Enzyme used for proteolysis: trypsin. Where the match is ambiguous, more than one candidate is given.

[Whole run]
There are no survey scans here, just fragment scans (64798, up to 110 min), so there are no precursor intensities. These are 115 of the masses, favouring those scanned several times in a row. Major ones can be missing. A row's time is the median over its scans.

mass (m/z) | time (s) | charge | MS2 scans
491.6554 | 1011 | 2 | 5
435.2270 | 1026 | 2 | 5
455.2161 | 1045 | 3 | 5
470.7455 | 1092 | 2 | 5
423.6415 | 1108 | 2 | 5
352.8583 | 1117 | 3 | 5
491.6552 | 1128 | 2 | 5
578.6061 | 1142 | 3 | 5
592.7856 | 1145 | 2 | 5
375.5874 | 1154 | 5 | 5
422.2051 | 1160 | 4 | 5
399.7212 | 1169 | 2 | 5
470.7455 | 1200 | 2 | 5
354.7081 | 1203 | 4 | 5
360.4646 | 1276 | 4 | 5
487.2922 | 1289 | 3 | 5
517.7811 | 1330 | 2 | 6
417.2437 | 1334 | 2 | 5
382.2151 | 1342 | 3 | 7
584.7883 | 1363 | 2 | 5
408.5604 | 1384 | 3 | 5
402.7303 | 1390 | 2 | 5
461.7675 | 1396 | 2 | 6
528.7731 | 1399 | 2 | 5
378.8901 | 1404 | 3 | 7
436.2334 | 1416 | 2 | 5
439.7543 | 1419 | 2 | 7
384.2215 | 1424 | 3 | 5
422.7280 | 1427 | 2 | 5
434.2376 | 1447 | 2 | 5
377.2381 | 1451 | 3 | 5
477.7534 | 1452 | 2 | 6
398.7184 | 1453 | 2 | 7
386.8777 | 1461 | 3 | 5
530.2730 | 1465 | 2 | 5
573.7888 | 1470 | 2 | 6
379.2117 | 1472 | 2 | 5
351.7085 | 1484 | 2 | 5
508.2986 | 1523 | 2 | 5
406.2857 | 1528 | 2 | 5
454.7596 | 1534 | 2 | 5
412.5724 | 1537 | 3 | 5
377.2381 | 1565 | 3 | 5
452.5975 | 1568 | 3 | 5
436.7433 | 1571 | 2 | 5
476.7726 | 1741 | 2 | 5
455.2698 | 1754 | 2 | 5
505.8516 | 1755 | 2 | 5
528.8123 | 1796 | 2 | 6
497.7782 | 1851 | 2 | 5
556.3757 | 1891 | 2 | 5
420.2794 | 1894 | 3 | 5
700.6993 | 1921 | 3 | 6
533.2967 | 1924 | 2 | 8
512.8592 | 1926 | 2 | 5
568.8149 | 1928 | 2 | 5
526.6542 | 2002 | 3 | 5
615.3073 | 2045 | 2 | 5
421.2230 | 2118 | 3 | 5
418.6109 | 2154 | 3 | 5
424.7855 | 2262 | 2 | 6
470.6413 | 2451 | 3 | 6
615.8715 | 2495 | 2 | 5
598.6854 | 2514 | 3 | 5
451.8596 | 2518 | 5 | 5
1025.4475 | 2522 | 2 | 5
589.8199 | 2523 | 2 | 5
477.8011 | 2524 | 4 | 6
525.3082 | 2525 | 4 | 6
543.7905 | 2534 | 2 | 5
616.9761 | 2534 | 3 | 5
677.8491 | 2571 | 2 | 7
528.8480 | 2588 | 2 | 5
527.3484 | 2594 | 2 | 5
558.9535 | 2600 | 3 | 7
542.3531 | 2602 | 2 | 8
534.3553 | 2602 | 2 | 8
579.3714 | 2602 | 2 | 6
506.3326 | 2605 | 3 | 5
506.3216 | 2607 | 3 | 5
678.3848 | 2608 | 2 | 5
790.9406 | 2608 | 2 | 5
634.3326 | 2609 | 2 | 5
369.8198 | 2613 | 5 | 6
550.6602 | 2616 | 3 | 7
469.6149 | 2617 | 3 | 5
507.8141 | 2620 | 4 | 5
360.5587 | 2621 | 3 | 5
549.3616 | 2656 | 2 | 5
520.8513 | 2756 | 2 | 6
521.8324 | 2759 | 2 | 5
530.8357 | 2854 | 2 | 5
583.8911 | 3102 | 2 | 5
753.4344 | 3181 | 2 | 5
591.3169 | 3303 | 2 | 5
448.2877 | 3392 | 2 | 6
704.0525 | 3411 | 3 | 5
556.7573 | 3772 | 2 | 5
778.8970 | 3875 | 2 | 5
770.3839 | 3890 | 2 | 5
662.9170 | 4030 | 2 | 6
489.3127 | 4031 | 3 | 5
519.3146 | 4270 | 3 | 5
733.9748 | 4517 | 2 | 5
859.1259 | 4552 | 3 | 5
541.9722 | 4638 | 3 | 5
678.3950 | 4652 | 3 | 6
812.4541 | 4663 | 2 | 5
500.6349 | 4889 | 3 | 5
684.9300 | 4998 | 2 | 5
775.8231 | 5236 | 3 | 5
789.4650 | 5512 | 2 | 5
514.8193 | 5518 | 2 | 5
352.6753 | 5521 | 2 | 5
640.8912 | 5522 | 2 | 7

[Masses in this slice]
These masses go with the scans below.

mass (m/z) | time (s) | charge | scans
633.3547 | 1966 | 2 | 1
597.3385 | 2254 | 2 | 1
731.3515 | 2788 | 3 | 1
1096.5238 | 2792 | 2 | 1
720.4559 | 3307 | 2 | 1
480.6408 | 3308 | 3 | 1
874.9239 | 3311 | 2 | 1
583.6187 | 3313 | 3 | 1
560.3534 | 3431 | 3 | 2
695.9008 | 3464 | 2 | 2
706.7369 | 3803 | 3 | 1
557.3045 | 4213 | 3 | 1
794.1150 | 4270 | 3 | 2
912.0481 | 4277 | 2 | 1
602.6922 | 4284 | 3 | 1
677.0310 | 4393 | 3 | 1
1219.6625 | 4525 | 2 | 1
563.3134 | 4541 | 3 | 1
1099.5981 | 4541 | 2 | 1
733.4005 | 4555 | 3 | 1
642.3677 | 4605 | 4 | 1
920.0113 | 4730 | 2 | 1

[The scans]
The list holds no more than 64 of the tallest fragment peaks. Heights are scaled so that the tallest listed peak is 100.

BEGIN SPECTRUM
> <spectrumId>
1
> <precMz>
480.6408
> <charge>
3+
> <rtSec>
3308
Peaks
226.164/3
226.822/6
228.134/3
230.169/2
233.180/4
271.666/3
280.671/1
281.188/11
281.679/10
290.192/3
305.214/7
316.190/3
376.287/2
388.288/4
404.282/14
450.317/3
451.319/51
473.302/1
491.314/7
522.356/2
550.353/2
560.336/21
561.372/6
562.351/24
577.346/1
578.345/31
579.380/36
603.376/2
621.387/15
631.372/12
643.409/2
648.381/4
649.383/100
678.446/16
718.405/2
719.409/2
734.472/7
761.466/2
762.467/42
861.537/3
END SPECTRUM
Peak assignments: 451.32 is y(1) +K[+304.2071], 226.16 is y(1)^2, 579.38 is y(2) +Q, 290.19 is y(2)^2, 678.45 is y(3) +V, 404.28 is b(1) +[+304.2071]-V, 491.31 is b(2) +S, 578.35 is b(3) +S, 649.38 is b(4) +A, 762.47 is b(5) +I, 861.54 is b(6) +V, 562.35 is y(2)-17, 281.68 is y(2)-17^2, 473.30 is b(2)-18, 560.34 is b(3)-18, 631.37 is b(4)-18, 376.29 is a(1), 550.35 is a(3), 621.39 is a(4), 734.47 is a(5), 228.13 is int(VQ), 305.21 is whole tag
Call: [+304.2071]-VSSAIVQK[+304.2071]
Chance of being right: 99%

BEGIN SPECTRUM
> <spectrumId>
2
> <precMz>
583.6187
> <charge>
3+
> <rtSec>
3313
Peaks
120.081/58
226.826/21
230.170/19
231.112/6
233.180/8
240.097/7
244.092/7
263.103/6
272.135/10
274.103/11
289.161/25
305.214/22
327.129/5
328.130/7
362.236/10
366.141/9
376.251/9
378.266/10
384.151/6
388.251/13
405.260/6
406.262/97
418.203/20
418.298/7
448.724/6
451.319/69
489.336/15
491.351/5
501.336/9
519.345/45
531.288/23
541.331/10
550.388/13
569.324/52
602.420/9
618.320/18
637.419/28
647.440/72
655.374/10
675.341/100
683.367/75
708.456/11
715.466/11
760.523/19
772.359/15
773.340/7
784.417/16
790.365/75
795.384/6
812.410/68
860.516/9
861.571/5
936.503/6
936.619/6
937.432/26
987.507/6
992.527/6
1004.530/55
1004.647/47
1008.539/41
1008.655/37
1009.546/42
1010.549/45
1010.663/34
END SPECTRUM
Peak assignments: 289.16 is y(2) +NR, 418.20 is y(3) +E, 531.29 is y(4) +L, 618.32 is y(5) +S, 675.34 is y(6) +G, 790.37 is y(7) +D, 937.43 is y(8) +F, 406.26 is b(1) +[+304.2071]-T, 569.32 is b(2) +Y, 683.37 is b(3) +N, 812.41 is b(4) +E, 272.14 is y(2)-17, 772.36 is y(7)-18, 773.34 is y(7)-17, 795.38 is b(4)-17, 378.27 is a(1), 541.33 is a(2), 655.37 is a(3), 784.42 is a(4), 244.09 is int(NE), 263.10 is int(FD), 120.08 is imm(F), 305.21 is whole tag
Call: [+304.2071]-TYNEFDGSLENR
Chance of being right: 99%

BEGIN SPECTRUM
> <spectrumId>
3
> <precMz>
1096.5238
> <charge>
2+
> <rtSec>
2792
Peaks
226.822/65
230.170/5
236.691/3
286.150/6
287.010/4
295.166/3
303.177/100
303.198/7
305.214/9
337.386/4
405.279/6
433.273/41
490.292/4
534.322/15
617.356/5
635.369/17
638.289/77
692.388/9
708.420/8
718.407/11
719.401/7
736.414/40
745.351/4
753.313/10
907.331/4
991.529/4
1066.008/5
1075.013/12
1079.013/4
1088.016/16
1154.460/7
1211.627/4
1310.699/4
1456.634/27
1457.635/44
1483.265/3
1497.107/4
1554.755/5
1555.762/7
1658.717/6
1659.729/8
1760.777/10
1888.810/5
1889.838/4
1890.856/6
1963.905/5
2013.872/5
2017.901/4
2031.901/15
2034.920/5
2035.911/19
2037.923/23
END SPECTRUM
Peak assignments: 303.18 is y(2) +QR, 638.29 is y(5) +GYD, 753.31 is y(6) +D, 1456.63 is y(13), 1658.72 is y(15) +TT, 433.27 is b(1) +[+304.2071]-Q, 534.32 is b(2) +T, 635.37 is b(3) +T, 736.41 is b(4) +T, 991.53 is b(7) +PGT, 1211.63 is b(9) +GY, 1310.70 is b(10) +V, 1554.76 is b(12) +ED, 1889.84 is b(15) +GYD, 2017.90 is b(16) +Q, 286.15 is y(2)-17, 617.36 is b(3)-18, 718.41 is b(4)-18, 719.40 is b(4)-17, 405.28 is a(1), 708.42 is a(4), 1088.02 is parent-17^2, 305.21 is whole tag, 1457.64 is y(13) iso1, 1555.76 is b(12) iso1, 1659.73 is y(15) iso1, 1890.86 is b(15) iso1
Call: [+304.2071]-QTTTPGTGYVEDGYDQR
Chance of being right: 99%

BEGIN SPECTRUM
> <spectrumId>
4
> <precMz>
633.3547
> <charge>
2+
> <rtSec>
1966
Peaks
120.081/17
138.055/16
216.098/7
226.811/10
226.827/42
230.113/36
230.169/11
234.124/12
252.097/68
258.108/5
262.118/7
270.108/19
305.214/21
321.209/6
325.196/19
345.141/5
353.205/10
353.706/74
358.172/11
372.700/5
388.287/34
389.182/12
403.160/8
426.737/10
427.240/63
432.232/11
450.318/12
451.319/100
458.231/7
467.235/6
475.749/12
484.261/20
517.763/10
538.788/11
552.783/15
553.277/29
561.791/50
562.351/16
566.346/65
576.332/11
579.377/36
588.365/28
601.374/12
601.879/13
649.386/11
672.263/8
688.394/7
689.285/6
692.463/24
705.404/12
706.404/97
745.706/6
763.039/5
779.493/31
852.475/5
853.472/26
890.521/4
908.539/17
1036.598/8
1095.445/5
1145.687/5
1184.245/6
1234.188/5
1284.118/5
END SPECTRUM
Peak assignments: no ion series assigned
Call: unidentified

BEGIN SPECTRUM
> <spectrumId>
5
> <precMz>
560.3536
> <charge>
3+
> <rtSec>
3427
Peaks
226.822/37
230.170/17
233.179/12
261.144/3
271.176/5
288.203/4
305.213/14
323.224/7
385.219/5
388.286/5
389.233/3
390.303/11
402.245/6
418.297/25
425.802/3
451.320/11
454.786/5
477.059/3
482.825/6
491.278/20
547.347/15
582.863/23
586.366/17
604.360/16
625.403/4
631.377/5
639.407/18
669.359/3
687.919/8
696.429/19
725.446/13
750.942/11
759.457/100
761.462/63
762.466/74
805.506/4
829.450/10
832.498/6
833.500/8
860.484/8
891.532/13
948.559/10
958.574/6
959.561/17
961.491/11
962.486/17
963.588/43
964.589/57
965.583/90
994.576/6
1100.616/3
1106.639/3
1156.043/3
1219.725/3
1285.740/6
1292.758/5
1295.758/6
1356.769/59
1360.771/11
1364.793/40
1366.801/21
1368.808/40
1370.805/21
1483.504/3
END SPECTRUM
Peak assignments: 288.20 is y(2) +IR, 402.25 is y(3) +N, 586.37 is y(5) +AL, 829.45 is y(7) +NE, 631.38 is y(8)^2 +K[+304.2071], 418.30 is b(1) +[+304.2071]-L, 425.80 is b(2)^2 +K[+304.2071], 482.83 is b(3)^2 +N, 547.35 is b(4)^2 +E, 582.86 is b(5)^2 +A, 639.41 is b(6)^2 +L, 696.43 is b(7)^2 +N, 271.18 is y(2)-17, 385.22 is y(3)-17, 687.92 is b(7)-17^2, 390.30 is a(1), 305.21 is whole tag
Call: [+304.2071]-LK[+304.2071]NEALNIR
Chance of being right: 99%

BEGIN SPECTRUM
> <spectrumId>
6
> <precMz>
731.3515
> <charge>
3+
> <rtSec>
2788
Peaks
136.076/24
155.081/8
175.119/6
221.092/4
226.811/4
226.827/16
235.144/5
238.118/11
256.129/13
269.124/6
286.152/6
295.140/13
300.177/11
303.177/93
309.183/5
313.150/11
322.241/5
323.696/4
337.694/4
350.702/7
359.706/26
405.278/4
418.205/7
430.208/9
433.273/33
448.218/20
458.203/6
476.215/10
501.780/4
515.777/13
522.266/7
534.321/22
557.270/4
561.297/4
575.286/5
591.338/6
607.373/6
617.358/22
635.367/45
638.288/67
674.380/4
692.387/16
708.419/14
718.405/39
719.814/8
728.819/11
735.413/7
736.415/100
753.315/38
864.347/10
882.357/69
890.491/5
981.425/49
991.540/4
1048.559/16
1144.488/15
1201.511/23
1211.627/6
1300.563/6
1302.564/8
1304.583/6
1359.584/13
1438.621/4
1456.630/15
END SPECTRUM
The same neutral mass as scan 3, in a different charge state and at about the same time. Shared peaks include scan 3's b(3), b(4), b(7), b(9), y(2), y(5), y(6) and y(13).
Peak assignments: 175.12 is y(1) +R, 303.18 is y(2) +Q, 418.21 is y(3) +D, 638.29 is y(5) +GY, 753.32 is y(6) +D, 882.36 is y(7) +E, 981.43 is y(8) +V, 1144.49 is y(9) +Y, 1201.51 is y(10) +G, 1302.56 is y(11) +T, 1359.58 is y(12) +G, 1456.63 is y(13) +P, 728.82 is y(13)^2, 433.27 is b(1) +[+304.2071]-Q, 534.32 is b(2) +T, 635.37 is b(3) +T, 736.42 is b(4) +T, 890.49 is b(6) +PG, 991.54 is b(7) +T, 1048.56 is b(8) +G, 1211.63 is b(9) +Y, 286.15 is y(2)-17, 864.35 is y(7)-18, 1438.62 is y(13)-18, 719.81 is y(13)-18^2, 617.36 is b(3)-18, 718.41 is b(4)-18, 405.28 is a(1), 607.37 is a(3), 708.42 is a(4), 155.08 is int(PG), 221.09 is int(GY), 238.12 is int(TPG-18), 256.13 is int(TPG), 313.15 is int(PGTG), 476.22 is int(PGTGY), 575.29 is int(PGTGYV), 136.08 is imm(Y)
Call: [+304.2071]-QTTTPGTGYVEDGYDQR
Chance of being right: 99%

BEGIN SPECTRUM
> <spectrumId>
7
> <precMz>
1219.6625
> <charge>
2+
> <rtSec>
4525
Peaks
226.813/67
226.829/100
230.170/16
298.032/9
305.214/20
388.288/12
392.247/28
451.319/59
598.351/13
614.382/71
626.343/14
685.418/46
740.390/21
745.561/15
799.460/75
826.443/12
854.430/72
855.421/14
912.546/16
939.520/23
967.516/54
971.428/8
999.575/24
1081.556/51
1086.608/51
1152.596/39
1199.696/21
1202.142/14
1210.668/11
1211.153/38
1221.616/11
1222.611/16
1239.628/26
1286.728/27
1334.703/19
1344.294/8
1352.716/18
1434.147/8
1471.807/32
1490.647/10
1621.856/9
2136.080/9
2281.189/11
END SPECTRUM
Peak assignments: 451.32 is y(1) +K[+304.2071], 614.38 is y(2) +Y, 685.42 is y(3) +A, 799.46 is y(4) +N, 912.55 is y(5) +I, 999.58 is y(6) +S, 1086.61 is y(7) +S, 1199.70 is y(8) +I, 1286.73 is y(9) +S, 1471.81 is y(11) +NA, 392.25 is b(1) +[+304.2071]-S, 626.34 is b(3) +SF, 740.39 is b(4) +N, 854.43 is b(5) +N, 967.52 is b(6) +I, 1081.56 is b(7) +N, 1152.60 is b(8) +A, 1239.63 is b(9) +S, 1352.72 is b(10) +I, 1221.62 is b(9)-18, 1222.61 is b(9)-17, 1334.70 is b(10)-18, 1621.86 is b(13)-18, 598.35 is a(3), 939.52 is a(6), 1210.67 is parent-18^2, 1211.15 is parent-17^2, 305.21 is whole tag
Call: [+304.2071]-SSFNNINASISSINAYK[+304.2071]
Chance of being right: 99%

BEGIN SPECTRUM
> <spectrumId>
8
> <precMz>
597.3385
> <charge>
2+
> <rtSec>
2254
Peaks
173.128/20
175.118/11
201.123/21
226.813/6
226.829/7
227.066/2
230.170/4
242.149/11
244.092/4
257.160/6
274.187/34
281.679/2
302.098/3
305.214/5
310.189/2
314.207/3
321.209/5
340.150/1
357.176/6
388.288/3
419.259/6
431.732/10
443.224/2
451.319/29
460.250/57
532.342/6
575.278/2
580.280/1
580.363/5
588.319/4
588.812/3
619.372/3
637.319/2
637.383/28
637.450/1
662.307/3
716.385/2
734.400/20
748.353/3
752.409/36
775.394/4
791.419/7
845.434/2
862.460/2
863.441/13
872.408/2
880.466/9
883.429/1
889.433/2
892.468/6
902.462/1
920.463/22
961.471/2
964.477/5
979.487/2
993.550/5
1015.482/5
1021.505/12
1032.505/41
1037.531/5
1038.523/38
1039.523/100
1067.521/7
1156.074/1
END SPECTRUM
Peak assignments: 451.32 is y(1) +K[+304.2071], 580.36 is y(2) +E, 637.38 is y(3) +G, 752.41 is y(4) +D, 880.47 is y(5) +Q, 993.55 is y(6) +L, 201.12 is b(2) +TV, 314.21 is b(3) +L, 619.37 is y(3)-18, 734.40 is y(4)-18, 862.46 is y(5)-18, 863.44 is y(5)-17, 431.73 is y(5)-18^2, 173.13 is a(2), 302.10 is int(DGE), 357.18 is int(LQD), 305.21 is whole tag
Call: TVLQDGEK[+304.2071]
Chance of being right: 99%

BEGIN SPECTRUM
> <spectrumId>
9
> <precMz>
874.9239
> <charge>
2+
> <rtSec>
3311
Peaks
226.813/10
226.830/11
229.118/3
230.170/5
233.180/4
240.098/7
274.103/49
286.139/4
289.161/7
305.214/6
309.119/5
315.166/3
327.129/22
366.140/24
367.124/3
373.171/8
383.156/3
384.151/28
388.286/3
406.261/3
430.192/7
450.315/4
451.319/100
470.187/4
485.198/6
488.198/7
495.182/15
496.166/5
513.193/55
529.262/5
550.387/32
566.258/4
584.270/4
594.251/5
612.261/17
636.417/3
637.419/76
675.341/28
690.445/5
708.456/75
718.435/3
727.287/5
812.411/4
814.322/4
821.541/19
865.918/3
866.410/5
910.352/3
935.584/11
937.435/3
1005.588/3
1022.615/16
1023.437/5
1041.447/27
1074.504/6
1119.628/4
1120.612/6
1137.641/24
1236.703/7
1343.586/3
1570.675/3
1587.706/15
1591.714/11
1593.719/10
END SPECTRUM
Same neutral mass as scan 2, at another charge and at about the same time. The peaks in common include scan 2's b(1), b(4), y(2), y(6) and y(8).
Peak assignments: 289.16 is y(2) +NR, 675.34 is y(6), 937.44 is y(8) +FD, 1343.59 is y(11) +YNE, 406.26 is b(1) +[+304.2071]-T, 812.41 is b(4) +YNE, 1074.50 is b(6) +FD, 865.92 is parent-18^2, 866.41 is parent-17^2, 305.21 is whole tag
Call: [+304.2071]-TYNEFDGSLENR
Chance of being right: 90%

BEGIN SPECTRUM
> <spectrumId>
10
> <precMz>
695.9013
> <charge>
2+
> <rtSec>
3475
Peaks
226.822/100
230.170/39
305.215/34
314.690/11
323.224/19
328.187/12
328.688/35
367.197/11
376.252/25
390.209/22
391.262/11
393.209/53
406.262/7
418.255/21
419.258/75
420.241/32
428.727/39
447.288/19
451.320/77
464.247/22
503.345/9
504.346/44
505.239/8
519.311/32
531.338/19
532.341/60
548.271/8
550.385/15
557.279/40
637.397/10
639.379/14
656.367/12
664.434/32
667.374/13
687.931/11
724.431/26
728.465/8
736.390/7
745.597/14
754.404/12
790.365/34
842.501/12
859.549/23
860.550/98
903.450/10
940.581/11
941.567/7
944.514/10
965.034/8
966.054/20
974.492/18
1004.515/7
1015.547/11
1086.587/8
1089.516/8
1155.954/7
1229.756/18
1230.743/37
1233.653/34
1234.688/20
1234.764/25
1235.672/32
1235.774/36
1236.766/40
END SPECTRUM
Peak assignments: 451.32 is y(1) +K[+304.2071], 637.40 is y(2) +W, 724.43 is y(3) +S, 944.51 is y(5) +GY, 1015.55 is y(6) +A, 376.25 is b(1) +[+304.2071]-A, 447.29 is b(2) +A, 667.37 is b(4) +GY, 754.40 is b(5) +S, 464.25 is y(5)-17^2, 736.39 is b(5)-18, 639.38 is a(4), 305.22 is whole tag
Call: [+304.2071]-AAGYSWK[+304.2071]
Chance of being right: 90%
Probably co-isolated: [+304.2071]-DVHEAAADALGLDDSQR, 3+, precursor 696.35. Ions: 390.21 is y(3), 505.24 is y(4), 519.31 is b(2), 656.37 is b(3), 790.37 is y(7), 903.45 is y(8), 974.49 is y(9), 1089.52 is y(10)

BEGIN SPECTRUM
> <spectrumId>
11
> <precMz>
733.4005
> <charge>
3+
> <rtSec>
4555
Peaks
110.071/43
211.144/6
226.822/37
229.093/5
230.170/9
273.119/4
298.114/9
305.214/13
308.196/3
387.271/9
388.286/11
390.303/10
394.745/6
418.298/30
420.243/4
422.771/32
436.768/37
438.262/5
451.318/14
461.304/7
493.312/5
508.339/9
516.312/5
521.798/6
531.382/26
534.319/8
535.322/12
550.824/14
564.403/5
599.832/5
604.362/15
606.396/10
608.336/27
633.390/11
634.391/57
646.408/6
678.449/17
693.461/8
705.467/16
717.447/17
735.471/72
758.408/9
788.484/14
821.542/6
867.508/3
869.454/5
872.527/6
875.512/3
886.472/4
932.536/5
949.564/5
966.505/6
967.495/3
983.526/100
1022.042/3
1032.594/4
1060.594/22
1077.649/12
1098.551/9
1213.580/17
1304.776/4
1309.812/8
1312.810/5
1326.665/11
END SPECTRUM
Peak assignments: 387.27 is y(3) +LVR, 516.31 is y(4) +E, 758.41 is y(6) +NQ, 886.47 is y(7) +Q, 983.53 is y(8) +P, 1098.55 is y(9) +D, 1213.58 is y(10) +D, 1326.67 is y(11) +L, 418.30 is b(1) +[+304.2071]-I, 531.38 is b(2) +L, 678.45 is b(3) +F, 735.47 is b(4) +G, 872.53 is b(5) +H, 436.77 is b(5)^2, 493.31 is b(6)^2 +L, 550.82 is b(7)^2 +D, 608.34 is b(8)^2 +D, 869.45 is y(7)-17, 966.51 is y(8)-17, 390.30 is a(1), 110.07 is imm(H), 305.21 is whole tag
Call: [+304.2071]-ILFGHLDDPQNQELVR
Chance of being right: 99%

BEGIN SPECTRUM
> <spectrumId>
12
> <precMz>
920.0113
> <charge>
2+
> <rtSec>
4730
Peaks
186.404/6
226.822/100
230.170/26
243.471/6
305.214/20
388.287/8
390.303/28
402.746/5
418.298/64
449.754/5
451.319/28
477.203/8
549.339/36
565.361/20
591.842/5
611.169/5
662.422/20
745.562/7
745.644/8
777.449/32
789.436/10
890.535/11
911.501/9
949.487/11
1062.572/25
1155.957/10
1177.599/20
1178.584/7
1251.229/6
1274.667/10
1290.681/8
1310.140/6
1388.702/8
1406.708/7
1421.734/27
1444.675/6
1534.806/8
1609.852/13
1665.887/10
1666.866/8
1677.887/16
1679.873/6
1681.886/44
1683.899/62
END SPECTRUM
Peak assignments: 451.32 is y(1) +K[+304.2071], 565.36 is y(2) +N, 949.49 is y(6), 1062.57 is y(7) +L, 1177.60 is y(8) +D, 1290.68 is y(9) +I, 1421.73 is y(10) +M, 418.30 is b(1) +[+304.2071]-I, 549.34 is b(2) +M, 662.42 is b(3) +I, 777.45 is b(4) +D, 890.54 is b(5) +L, 1274.67 is b(9), 1388.70 is b(10) +N, 390.30 is a(1), 911.50 is parent-17^2, 305.21 is whole tag
Call: [+304.2071]-IMIDLD[-18.0106]GTENK[+304.2071]
Chance of being right: 85%

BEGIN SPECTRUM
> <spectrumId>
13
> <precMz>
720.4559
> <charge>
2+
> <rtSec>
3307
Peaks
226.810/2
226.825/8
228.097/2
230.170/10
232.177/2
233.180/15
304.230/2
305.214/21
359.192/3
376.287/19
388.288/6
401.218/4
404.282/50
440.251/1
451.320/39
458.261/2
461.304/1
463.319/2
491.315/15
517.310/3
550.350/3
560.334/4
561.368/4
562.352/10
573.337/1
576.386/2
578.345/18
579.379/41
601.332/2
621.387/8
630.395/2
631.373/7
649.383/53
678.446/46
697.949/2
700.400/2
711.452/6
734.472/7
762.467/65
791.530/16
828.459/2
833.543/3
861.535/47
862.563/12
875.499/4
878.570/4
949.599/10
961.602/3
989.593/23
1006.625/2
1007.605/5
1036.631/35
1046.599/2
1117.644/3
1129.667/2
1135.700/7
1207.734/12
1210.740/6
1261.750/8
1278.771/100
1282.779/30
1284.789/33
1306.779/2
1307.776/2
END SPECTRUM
Same neutral mass as scan 1, at another charge and at about the same time. Recurring here: scan 1's b(2), b(3), b(4), b(5), b(6), y(1), y(2) and y(3).
Peak assignments: 451.32 is y(1) +K[+304.2071], 579.38 is y(2) +Q, 678.45 is y(3) +V, 791.53 is y(4) +I, 862.56 is y(5) +A, 949.60 is y(6) +S, 1036.63 is y(7) +S, 404.28 is b(1) +[+304.2071]-V, 491.32 is b(2) +S, 578.35 is b(3) +S, 649.38 is b(4) +A, 762.47 is b(5) +I, 861.54 is b(6) +V, 989.59 is b(7) +Q, 561.37 is y(2)-18, 562.35 is y(2)-17, 560.33 is b(3)-18, 631.37 is b(4)-18, 376.29 is a(1), 463.32 is a(2), 550.35 is a(3), 621.39 is a(4), 734.47 is a(5), 833.54 is a(6), 961.60 is a(7), 711.45 is parent-18^2, 359.19 is int(SSAI), 305.21 is whole tag
Call: [+304.2071]-VSSAIVQK[+304.2071]
Chance of being right: 99%

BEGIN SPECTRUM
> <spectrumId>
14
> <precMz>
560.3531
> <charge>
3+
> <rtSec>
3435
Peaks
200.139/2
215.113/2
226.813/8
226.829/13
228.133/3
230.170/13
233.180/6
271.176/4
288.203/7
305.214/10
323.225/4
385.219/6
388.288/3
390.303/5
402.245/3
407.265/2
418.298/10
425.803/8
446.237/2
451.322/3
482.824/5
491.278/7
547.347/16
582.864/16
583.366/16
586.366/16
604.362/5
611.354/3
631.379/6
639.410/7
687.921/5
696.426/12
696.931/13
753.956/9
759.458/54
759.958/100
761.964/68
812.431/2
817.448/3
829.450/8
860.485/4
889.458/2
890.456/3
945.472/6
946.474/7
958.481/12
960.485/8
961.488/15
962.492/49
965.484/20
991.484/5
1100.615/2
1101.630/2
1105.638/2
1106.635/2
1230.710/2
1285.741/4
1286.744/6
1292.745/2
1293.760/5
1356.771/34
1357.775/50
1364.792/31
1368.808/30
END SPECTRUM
The same precursor as scan 5 and at about the same time. The peaks in common include scan 5's b(5)^2, b(6)^2, b(7)^2, y(2), y(3), y(5), y(7) and y(8)^2.
Peak assignments: 288.20 is y(2) +IR, 402.25 is y(3) +N, 586.37 is y(5) +AL, 829.45 is y(7) +NE, 631.38 is y(8)^2 +K[+304.2071], 418.30 is b(1) +[+304.2071]-L, 425.80 is b(2)^2 +K[+304.2071], 482.82 is b(3)^2 +N, 547.35 is b(4)^2 +E, 582.86 is b(5)^2 +A, 639.41 is b(6)^2 +L, 696.43 is b(7)^2 +N, 271.18 is y(2)-17, 385.22 is y(3)-17, 812.43 is y(7)-17, 687.92 is b(7)-17^2, 390.30 is a(1), 305.21 is whole tag, 583.37 is b(5)^2 iso1, 696.93 is b(7)^2 iso1
Call: [+304.2071]-LK[+304.2071]NEALNIR
Chance of being right: 99%

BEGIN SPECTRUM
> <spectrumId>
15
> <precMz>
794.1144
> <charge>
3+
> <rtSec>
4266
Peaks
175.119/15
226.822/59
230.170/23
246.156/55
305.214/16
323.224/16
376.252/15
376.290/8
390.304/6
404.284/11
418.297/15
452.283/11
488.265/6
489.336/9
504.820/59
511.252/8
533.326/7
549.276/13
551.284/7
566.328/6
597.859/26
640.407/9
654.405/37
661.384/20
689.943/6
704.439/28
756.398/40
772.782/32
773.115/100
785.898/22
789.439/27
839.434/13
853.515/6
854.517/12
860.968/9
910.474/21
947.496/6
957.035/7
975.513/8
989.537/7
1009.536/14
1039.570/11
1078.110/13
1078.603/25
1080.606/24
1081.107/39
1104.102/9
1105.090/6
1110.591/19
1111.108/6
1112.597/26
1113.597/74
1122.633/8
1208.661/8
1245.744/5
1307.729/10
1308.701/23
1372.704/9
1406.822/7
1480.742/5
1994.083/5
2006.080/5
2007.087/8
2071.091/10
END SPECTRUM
Peak assignments: 175.12 is y(1) +R, 246.16 is y(2) +A, 756.40 is y(7), 1372.70 is y(12), 404.28 is b(1) +[+304.2071]-V, 504.82 is b(4)^2 +K[+304.2071]GD, 597.86 is b(5)^2 +W, 654.41 is b(6)^2 +L, 839.43 is y(8)-64, 910.47 is y(9)-64, 1009.54 is y(10)-64, 1122.63 is y(11)-64, 1308.70 is y(12)-64, 376.29 is a(1), 772.78 is parent-64^3, 511.25 is int(PQGLD), 305.21 is whole tag
Call: [+304.2071]-VK[+304.2071]GDWLVAM[+15.9949]PQGLDAR
Chance of being right: 90%

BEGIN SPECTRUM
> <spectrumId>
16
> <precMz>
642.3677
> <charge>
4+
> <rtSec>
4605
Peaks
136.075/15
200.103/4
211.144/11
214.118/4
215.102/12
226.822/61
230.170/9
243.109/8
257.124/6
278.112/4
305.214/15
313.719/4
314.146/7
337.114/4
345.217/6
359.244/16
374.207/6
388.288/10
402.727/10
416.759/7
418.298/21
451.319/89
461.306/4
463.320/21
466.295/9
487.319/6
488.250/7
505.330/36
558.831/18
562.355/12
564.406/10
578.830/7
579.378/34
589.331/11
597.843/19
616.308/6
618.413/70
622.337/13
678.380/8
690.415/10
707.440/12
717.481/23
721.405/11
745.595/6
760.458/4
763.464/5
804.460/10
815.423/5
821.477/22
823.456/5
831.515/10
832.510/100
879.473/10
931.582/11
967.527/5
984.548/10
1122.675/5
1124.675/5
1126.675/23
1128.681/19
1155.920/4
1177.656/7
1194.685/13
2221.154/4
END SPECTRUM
Peak assignments: 451.32 is y(1) +K[+304.2071], 579.38 is y(2) +Q, 707.44 is y(3) +Q, 821.48 is y(4) +N, 984.55 is y(5) +Y, 1194.69 is y(7) +PL, 597.84 is y(7)^2, 418.30 is b(1) +[+304.2071]-L, 505.33 is b(2) +S, 618.41 is b(3) +I, 717.48 is b(4) +V, 832.51 is b(5) +D, 931.58 is b(6) +V, 562.36 is y(2)-17, 690.42 is y(3)-17, 804.46 is y(4)-17, 402.73 is y(4)-17^2, 967.53 is y(5)-17, 1177.66 is y(7)-17, 589.33 is y(7)-17^2, 487.32 is b(2)-18, 200.10 is int(AQ), 211.14 is int(PL), 214.12 is int(VN), 215.10 is int(VD), 243.11 is int(NQ), 257.12 is int(QQ), 278.11 is int(YN), 314.15 is int(NAGA), 374.21 is int(PLY), 488.25 is int(PLYN), 616.31 is int(PLYNQ), 136.08 is imm(Y), 305.21 is whole tag
Call: [+304.2071]-LSIVDVNAGAQPLYNQQK[+304.2071]
Chance of being right: 99%

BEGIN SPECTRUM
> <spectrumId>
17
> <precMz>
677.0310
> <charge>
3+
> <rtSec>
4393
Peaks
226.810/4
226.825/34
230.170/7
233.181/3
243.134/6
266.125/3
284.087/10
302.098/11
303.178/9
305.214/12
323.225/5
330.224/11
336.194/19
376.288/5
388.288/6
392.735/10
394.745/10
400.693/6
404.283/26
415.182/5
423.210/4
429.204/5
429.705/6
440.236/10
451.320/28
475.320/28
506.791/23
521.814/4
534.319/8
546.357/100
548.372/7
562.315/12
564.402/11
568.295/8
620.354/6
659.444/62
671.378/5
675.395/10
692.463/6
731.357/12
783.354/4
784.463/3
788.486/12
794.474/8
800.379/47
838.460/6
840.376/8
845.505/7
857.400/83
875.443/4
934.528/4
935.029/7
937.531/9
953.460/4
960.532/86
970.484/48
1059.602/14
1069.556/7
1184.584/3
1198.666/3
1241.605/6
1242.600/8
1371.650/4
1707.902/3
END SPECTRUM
Peak assignments: 303.18 is y(3) +GAR, 440.24 is y(4) +H, 568.30 is y(5) +Q, 731.36 is y(6) +Y, 800.38 is y(7) +S[-18.0106], 400.69 is y(7)^2, 857.40 is y(8) +G, 429.20 is y(8)^2, 970.48 is y(9) +L, 1069.56 is y(10) +V, 1184.58 is y(11) +D, 1241.61 is y(12) +G, 404.28 is b(1) +[+304.2071]-V, 475.32 is b(2) +A, 546.36 is b(3) +A, 659.44 is b(4) +L, 788.49 is b(5) +E, 845.51 is b(6) +G, 960.53 is b(7) +D, 1059.60 is b(8) +V, 423.21 is y(4)-17, 783.35 is y(7)-17, 840.38 is y(8)-17, 953.46 is y(9)-17, 376.29 is a(1), 243.13 is int(LE), 266.13 is int(QH), 284.09 is int(EGD-18), 302.10 is int(EGD), 415.18 is int(LEGD), 305.21 is whole tag, 1242.60 is y(12) iso1
Call: [+304.2071]-VAALEGDVLGS[-18.0106]YQHGAR
Chance of being right: 90%

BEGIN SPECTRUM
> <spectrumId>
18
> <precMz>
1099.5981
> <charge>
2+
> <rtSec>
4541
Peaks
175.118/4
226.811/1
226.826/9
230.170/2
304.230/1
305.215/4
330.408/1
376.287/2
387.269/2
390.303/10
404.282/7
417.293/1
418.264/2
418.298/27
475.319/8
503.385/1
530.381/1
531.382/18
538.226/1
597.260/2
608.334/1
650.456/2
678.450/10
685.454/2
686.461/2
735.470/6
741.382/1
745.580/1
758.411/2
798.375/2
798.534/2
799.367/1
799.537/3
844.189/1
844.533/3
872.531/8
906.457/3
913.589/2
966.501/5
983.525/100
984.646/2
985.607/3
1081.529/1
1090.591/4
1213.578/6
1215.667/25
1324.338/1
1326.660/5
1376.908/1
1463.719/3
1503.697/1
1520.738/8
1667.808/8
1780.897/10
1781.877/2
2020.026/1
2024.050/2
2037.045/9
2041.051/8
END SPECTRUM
The same neutral mass as scan 11, in a different charge state and at about the same time. The peaks in common include scan 11's b(4), b(5), b(8)^2, y(3), y(6), y(8), y(10) and y(11).
Peak assignments: 175.12 is y(1) +R, 387.27 is y(3) +LV, 758.41 is y(6) +NQE, 983.53 is y(8) +PQ, 1213.58 is y(10) +DD, 1326.66 is y(11) +L, 1463.72 is y(12) +H, 1520.74 is y(13) +G, 1667.81 is y(14) +F, 1780.90 is y(15) +L, 418.30 is b(1) +[+304.2071]-I, 531.38 is b(2) +L, 678.45 is b(3) +F, 735.47 is b(4) +G, 872.53 is b(5) +H, 985.61 is b(6) +L, 1215.67 is b(8) +DD, 608.33 is b(8)^2, 906.46 is b(13)^2, 2024.05 is b(15) +LV, 741.38 is y(6)-17, 966.50 is y(8)-17, 1081.53 is y(9)-17, 1503.70 is y(13)-17, 390.30 is a(1), 503.39 is a(2), 650.46 is a(3), 844.53 is a(5), 1090.59 is parent-18^2, 597.26 is int(PQNQE), 305.22 is whole tag
Call: [+304.2071]-ILFGHLDDPQNQELVR
Chance of being right: 99%

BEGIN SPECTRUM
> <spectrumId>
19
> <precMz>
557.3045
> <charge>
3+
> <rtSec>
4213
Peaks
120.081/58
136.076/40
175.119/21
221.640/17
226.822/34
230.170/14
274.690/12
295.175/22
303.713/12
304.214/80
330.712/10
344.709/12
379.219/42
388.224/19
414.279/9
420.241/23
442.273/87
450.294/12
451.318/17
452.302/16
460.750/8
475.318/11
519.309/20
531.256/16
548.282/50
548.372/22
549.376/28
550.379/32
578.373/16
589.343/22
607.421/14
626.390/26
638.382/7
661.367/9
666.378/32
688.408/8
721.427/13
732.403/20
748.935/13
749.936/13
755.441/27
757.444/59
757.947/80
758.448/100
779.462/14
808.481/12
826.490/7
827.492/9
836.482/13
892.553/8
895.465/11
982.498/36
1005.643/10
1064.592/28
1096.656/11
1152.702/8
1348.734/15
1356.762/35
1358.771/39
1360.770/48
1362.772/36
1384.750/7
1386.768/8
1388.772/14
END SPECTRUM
Peak assignments: 175.12 is y(1) +R, 548.28 is y(4) +PFE, 661.37 is y(5) +I, 732.40 is y(6) +A, 895.47 is y(7) +Y, 982.50 is y(8) +S, 442.27 is b(1) +[+304.2071]-H, 221.64 is b(1)^2, 589.34 is b(2) +F, 295.18 is b(2)^2, 688.41 is b(3) +V, 344.71 is b(3)^2, 388.22 is b(4)^2 +S, 531.26 is y(4)-17, 379.22 is b(4)-18^2, 460.75 is b(5)-18^2, 1348.73 is b(9)-18, 414.28 is a(1), 120.08 is imm(F), 136.08 is imm(Y)
Call: [+304.2071]-HFVSYAIPFER
Chance of being right: 99%
Probably co-isolated: [+304.2071]-DVFLGLDK[+304.2071]R, 3+, precursor 557.67. Ions: 519.31 is b(2), 607.42 is y(2), 666.38 is b(3), 779.46 is b(4), 836.48 is b(5), 892.55 is y(5), 1005.64 is y(6), 1064.59 is b(7), 1152.70 is y(7)

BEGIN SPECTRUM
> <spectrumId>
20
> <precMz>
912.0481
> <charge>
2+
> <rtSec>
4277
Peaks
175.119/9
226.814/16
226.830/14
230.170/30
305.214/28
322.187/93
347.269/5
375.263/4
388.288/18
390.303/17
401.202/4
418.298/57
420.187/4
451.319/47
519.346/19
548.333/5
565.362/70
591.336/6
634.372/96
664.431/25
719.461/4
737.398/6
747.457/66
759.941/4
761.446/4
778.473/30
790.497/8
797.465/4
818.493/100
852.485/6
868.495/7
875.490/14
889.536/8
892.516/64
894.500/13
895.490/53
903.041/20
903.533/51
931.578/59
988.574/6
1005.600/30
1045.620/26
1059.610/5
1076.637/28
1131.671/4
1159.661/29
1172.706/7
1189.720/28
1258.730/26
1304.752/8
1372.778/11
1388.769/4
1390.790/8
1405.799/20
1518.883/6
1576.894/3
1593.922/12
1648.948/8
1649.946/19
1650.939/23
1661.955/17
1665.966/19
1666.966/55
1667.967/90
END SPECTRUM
Peak assignments: 451.32 is y(1) +K[+304.2071], 565.36 is y(2) +N, 664.43 is y(3) +V, 778.47 is y(4) +N, 892.52 is y(5) +N, 1005.60 is y(6) +I, 1076.64 is y(7) +A, 1189.72 is y(8) +L, 1304.75 is y(9) +D, 1405.80 is y(10) +T, 418.30 is b(1) +[+304.2071]-L, 519.35 is b(2) +T, 634.37 is b(3) +D, 747.46 is b(4) +L, 818.49 is b(5) +A, 931.58 is b(6) +I, 1045.62 is b(7) +N, 1159.66 is b(8) +N, 1258.73 is b(9) +V, 1372.78 is b(10) +N, 548.33 is y(2)-17, 761.45 is y(4)-17, 875.49 is y(5)-17, 988.57 is y(6)-17, 1059.61 is y(7)-17, 1388.77 is y(10)-17, 390.30 is a(1), 719.46 is a(4), 790.50 is a(5), 1131.67 is a(8), 903.04 is parent-18^2, 903.53 is parent-17^2, 401.20 is int(TDLA), 305.21 is whole tag
Call: [+304.2071]-LTDLAINNVNK[+304.2071]
Chance of being right: 50%
Runners-up: [+304.2071]-LTDLALNNVNK[+304.2071] - 50%
Mass alone cannot separate the I and L versions.

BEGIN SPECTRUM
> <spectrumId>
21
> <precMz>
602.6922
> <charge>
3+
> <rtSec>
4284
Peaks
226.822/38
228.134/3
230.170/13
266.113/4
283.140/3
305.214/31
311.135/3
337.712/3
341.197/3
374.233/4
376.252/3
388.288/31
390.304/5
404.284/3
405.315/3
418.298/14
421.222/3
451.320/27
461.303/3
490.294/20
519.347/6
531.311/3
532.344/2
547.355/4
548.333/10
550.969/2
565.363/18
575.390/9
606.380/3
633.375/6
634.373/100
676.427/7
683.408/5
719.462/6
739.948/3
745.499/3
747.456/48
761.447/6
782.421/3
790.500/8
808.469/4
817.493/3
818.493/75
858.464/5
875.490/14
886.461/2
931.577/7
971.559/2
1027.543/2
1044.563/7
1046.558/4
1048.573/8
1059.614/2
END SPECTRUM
Peak assignments: 451.32 is y(1) +K[+304.2071], 565.36 is y(2) +N, 761.45 is y(4) +N[-17.0265]V, 875.49 is y(5) +N, 1059.61 is y(7) +AI, 418.30 is b(1) +[+304.2071]-L, 519.35 is b(2) +T, 634.37 is b(3) +D, 747.46 is b(4) +L, 818.49 is b(5) +A, 931.58 is b(6) +I, 547.36 is y(2)-18, 548.33 is y(2)-17, 858.46 is y(5)-17, 390.30 is a(1), 606.38 is a(3), 719.46 is a(4), 790.50 is a(5), 228.13 is int(IN), 311.14 is int(NN[-17.0265]V), 305.21 is whole tag
Call: [+304.2071]-LTDLAINN[-17.0265]VNK[+304.2071]
Chance of being right: 30%
Runners-up: [+304.2071]-LTDLALNN[-17.0265]VNK[+304.2071] - 30%; [+304.2071]-LTDLAIN[-17.0265]NVNK[+304.2071] - 10%

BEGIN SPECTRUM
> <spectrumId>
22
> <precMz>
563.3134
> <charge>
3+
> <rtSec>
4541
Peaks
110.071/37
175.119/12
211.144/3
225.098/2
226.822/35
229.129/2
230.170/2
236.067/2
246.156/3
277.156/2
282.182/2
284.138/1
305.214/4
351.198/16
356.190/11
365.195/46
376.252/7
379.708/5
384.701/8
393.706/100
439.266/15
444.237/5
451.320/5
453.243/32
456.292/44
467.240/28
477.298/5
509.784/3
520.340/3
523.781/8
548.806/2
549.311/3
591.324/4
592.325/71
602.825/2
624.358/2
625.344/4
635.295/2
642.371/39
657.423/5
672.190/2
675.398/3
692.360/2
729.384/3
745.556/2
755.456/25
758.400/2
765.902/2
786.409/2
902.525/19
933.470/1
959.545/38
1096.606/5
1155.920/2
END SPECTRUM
Peak assignments: 175.12 is y(1) +R, 246.16 is y(2) +A, 456.29 is y(4) +PI, 642.37 is y(5) +W, 755.46 is y(6) +L, 902.53 is y(7) +F, 959.55 is y(8) +G, 1096.61 is y(9) +H, 548.81 is y(9)^2, 376.25 is b(1) +[+304.2071]-A, 477.30 is b(2) +T, 592.33 is b(3) +D, 729.38 is b(4) +H, 365.20 is b(4)^2, 786.41 is b(5) +G, 393.71 is b(5)^2, 933.47 is b(6) +F, 467.24 is b(6)^2, 523.78 is b(7)^2 +L, 229.13 is y(2)-17, 439.27 is y(4)-17, 625.34 is y(5)-17, 356.19 is b(4)-18^2, 384.70 is b(5)-18^2, 211.14 is int(PI), 282.18 is int(PIA), 284.14 is int(WP), 110.07 is imm(H), 305.21 is whole tag, 549.31 is y(9)^2 iso1
Call: [+304.2071]-ATDHGFLWPIAR
Chance of being right: 99%

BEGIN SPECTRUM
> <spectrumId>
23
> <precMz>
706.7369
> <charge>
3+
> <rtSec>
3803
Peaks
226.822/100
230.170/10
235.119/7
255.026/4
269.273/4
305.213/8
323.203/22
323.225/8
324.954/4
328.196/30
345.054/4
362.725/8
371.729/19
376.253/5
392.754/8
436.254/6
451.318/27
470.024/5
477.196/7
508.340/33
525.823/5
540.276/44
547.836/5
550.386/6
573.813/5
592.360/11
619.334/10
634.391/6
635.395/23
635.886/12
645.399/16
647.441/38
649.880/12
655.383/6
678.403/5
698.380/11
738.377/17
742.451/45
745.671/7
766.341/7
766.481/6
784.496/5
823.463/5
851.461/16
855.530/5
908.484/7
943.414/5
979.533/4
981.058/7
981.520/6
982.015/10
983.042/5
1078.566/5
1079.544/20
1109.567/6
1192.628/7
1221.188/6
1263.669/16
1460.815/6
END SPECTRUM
Peak assignments: 451.32 is y(1) +K[+304.2071], 508.34 is y(2) +G, 645.40 is y(3) +H, 323.20 is y(3)^2, 742.45 is y(4) +P, 371.73 is y(4)^2, 855.53 is y(5) +I, 436.25 is b(1) +[+304.2071]-M, 738.38 is b(5), 851.46 is b(6) +I, 908.48 is b(7) +G, 1079.54 is b(9) +NG, 1192.63 is b(10) +I, 1263.67 is b(11) +A, 823.46 is a(6), 305.21 is whole tag
Call: [+304.2071]-MGSTGIGNGIAIPHGK[+304.2071]
Chance of being right: 99%

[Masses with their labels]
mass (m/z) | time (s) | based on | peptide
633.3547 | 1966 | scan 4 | not assigned
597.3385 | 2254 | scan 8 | TVLQDGEK[+304.2071]
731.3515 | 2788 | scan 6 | [+304.2071]-QTTTPGTGYVEDGYDQR
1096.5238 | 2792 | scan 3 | [+304.2071]-QTTTPGTGYVEDGYDQR
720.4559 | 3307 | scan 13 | [+304.2071]-VSSAIVQK[+304.2071]
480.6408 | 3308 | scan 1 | [+304.2071]-VSSAIVQK[+304.2071]
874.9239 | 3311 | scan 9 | [+304.2071]-TYNEFDGSLENR
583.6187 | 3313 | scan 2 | [+304.2071]-TYNEFDGSLENR
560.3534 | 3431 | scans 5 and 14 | [+304.2071]-LK[+304.2071]NEALNIR
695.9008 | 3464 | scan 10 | [+304.2071]-AAGYSWK[+304.2071]
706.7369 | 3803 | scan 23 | [+304.2071]-MGSTGIGNGIAIPHGK[+304.2071]
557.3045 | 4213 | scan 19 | [+304.2071]-HFVSYAIPFER
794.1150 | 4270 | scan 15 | [+304.2071]-VK[+304.2071]GDWLVAM[+15.9949]PQGLDAR
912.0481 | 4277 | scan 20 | [+304.2071]-LTDLAINNVNK[+304.2071] (I or L uncertain)
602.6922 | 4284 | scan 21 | [+304.2071]-LTDLAINN[-17.0265]VNK[+304.2071] (only a guess)
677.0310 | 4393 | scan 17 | [+304.2071]-VAALEGDVLGS[-18.0106]YQHGAR
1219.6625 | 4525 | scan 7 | [+304.2071]-SSFNNINASISSINAYK[+304.2071]
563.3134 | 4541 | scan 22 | [+304.2071]-ATDHGFLWPIAR
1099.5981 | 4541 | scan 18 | [+304.2071]-ILFGHLDDPQNQELVR
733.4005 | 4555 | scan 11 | [+304.2071]-ILFGHLDDPQNQELVR
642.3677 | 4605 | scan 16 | [+304.2071]-LSIVDVNAGAQPLYNQQK[+304.2071]
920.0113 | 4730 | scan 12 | [+304.2071]-IMIDLD[-18.0106]GTENK[+304.2071]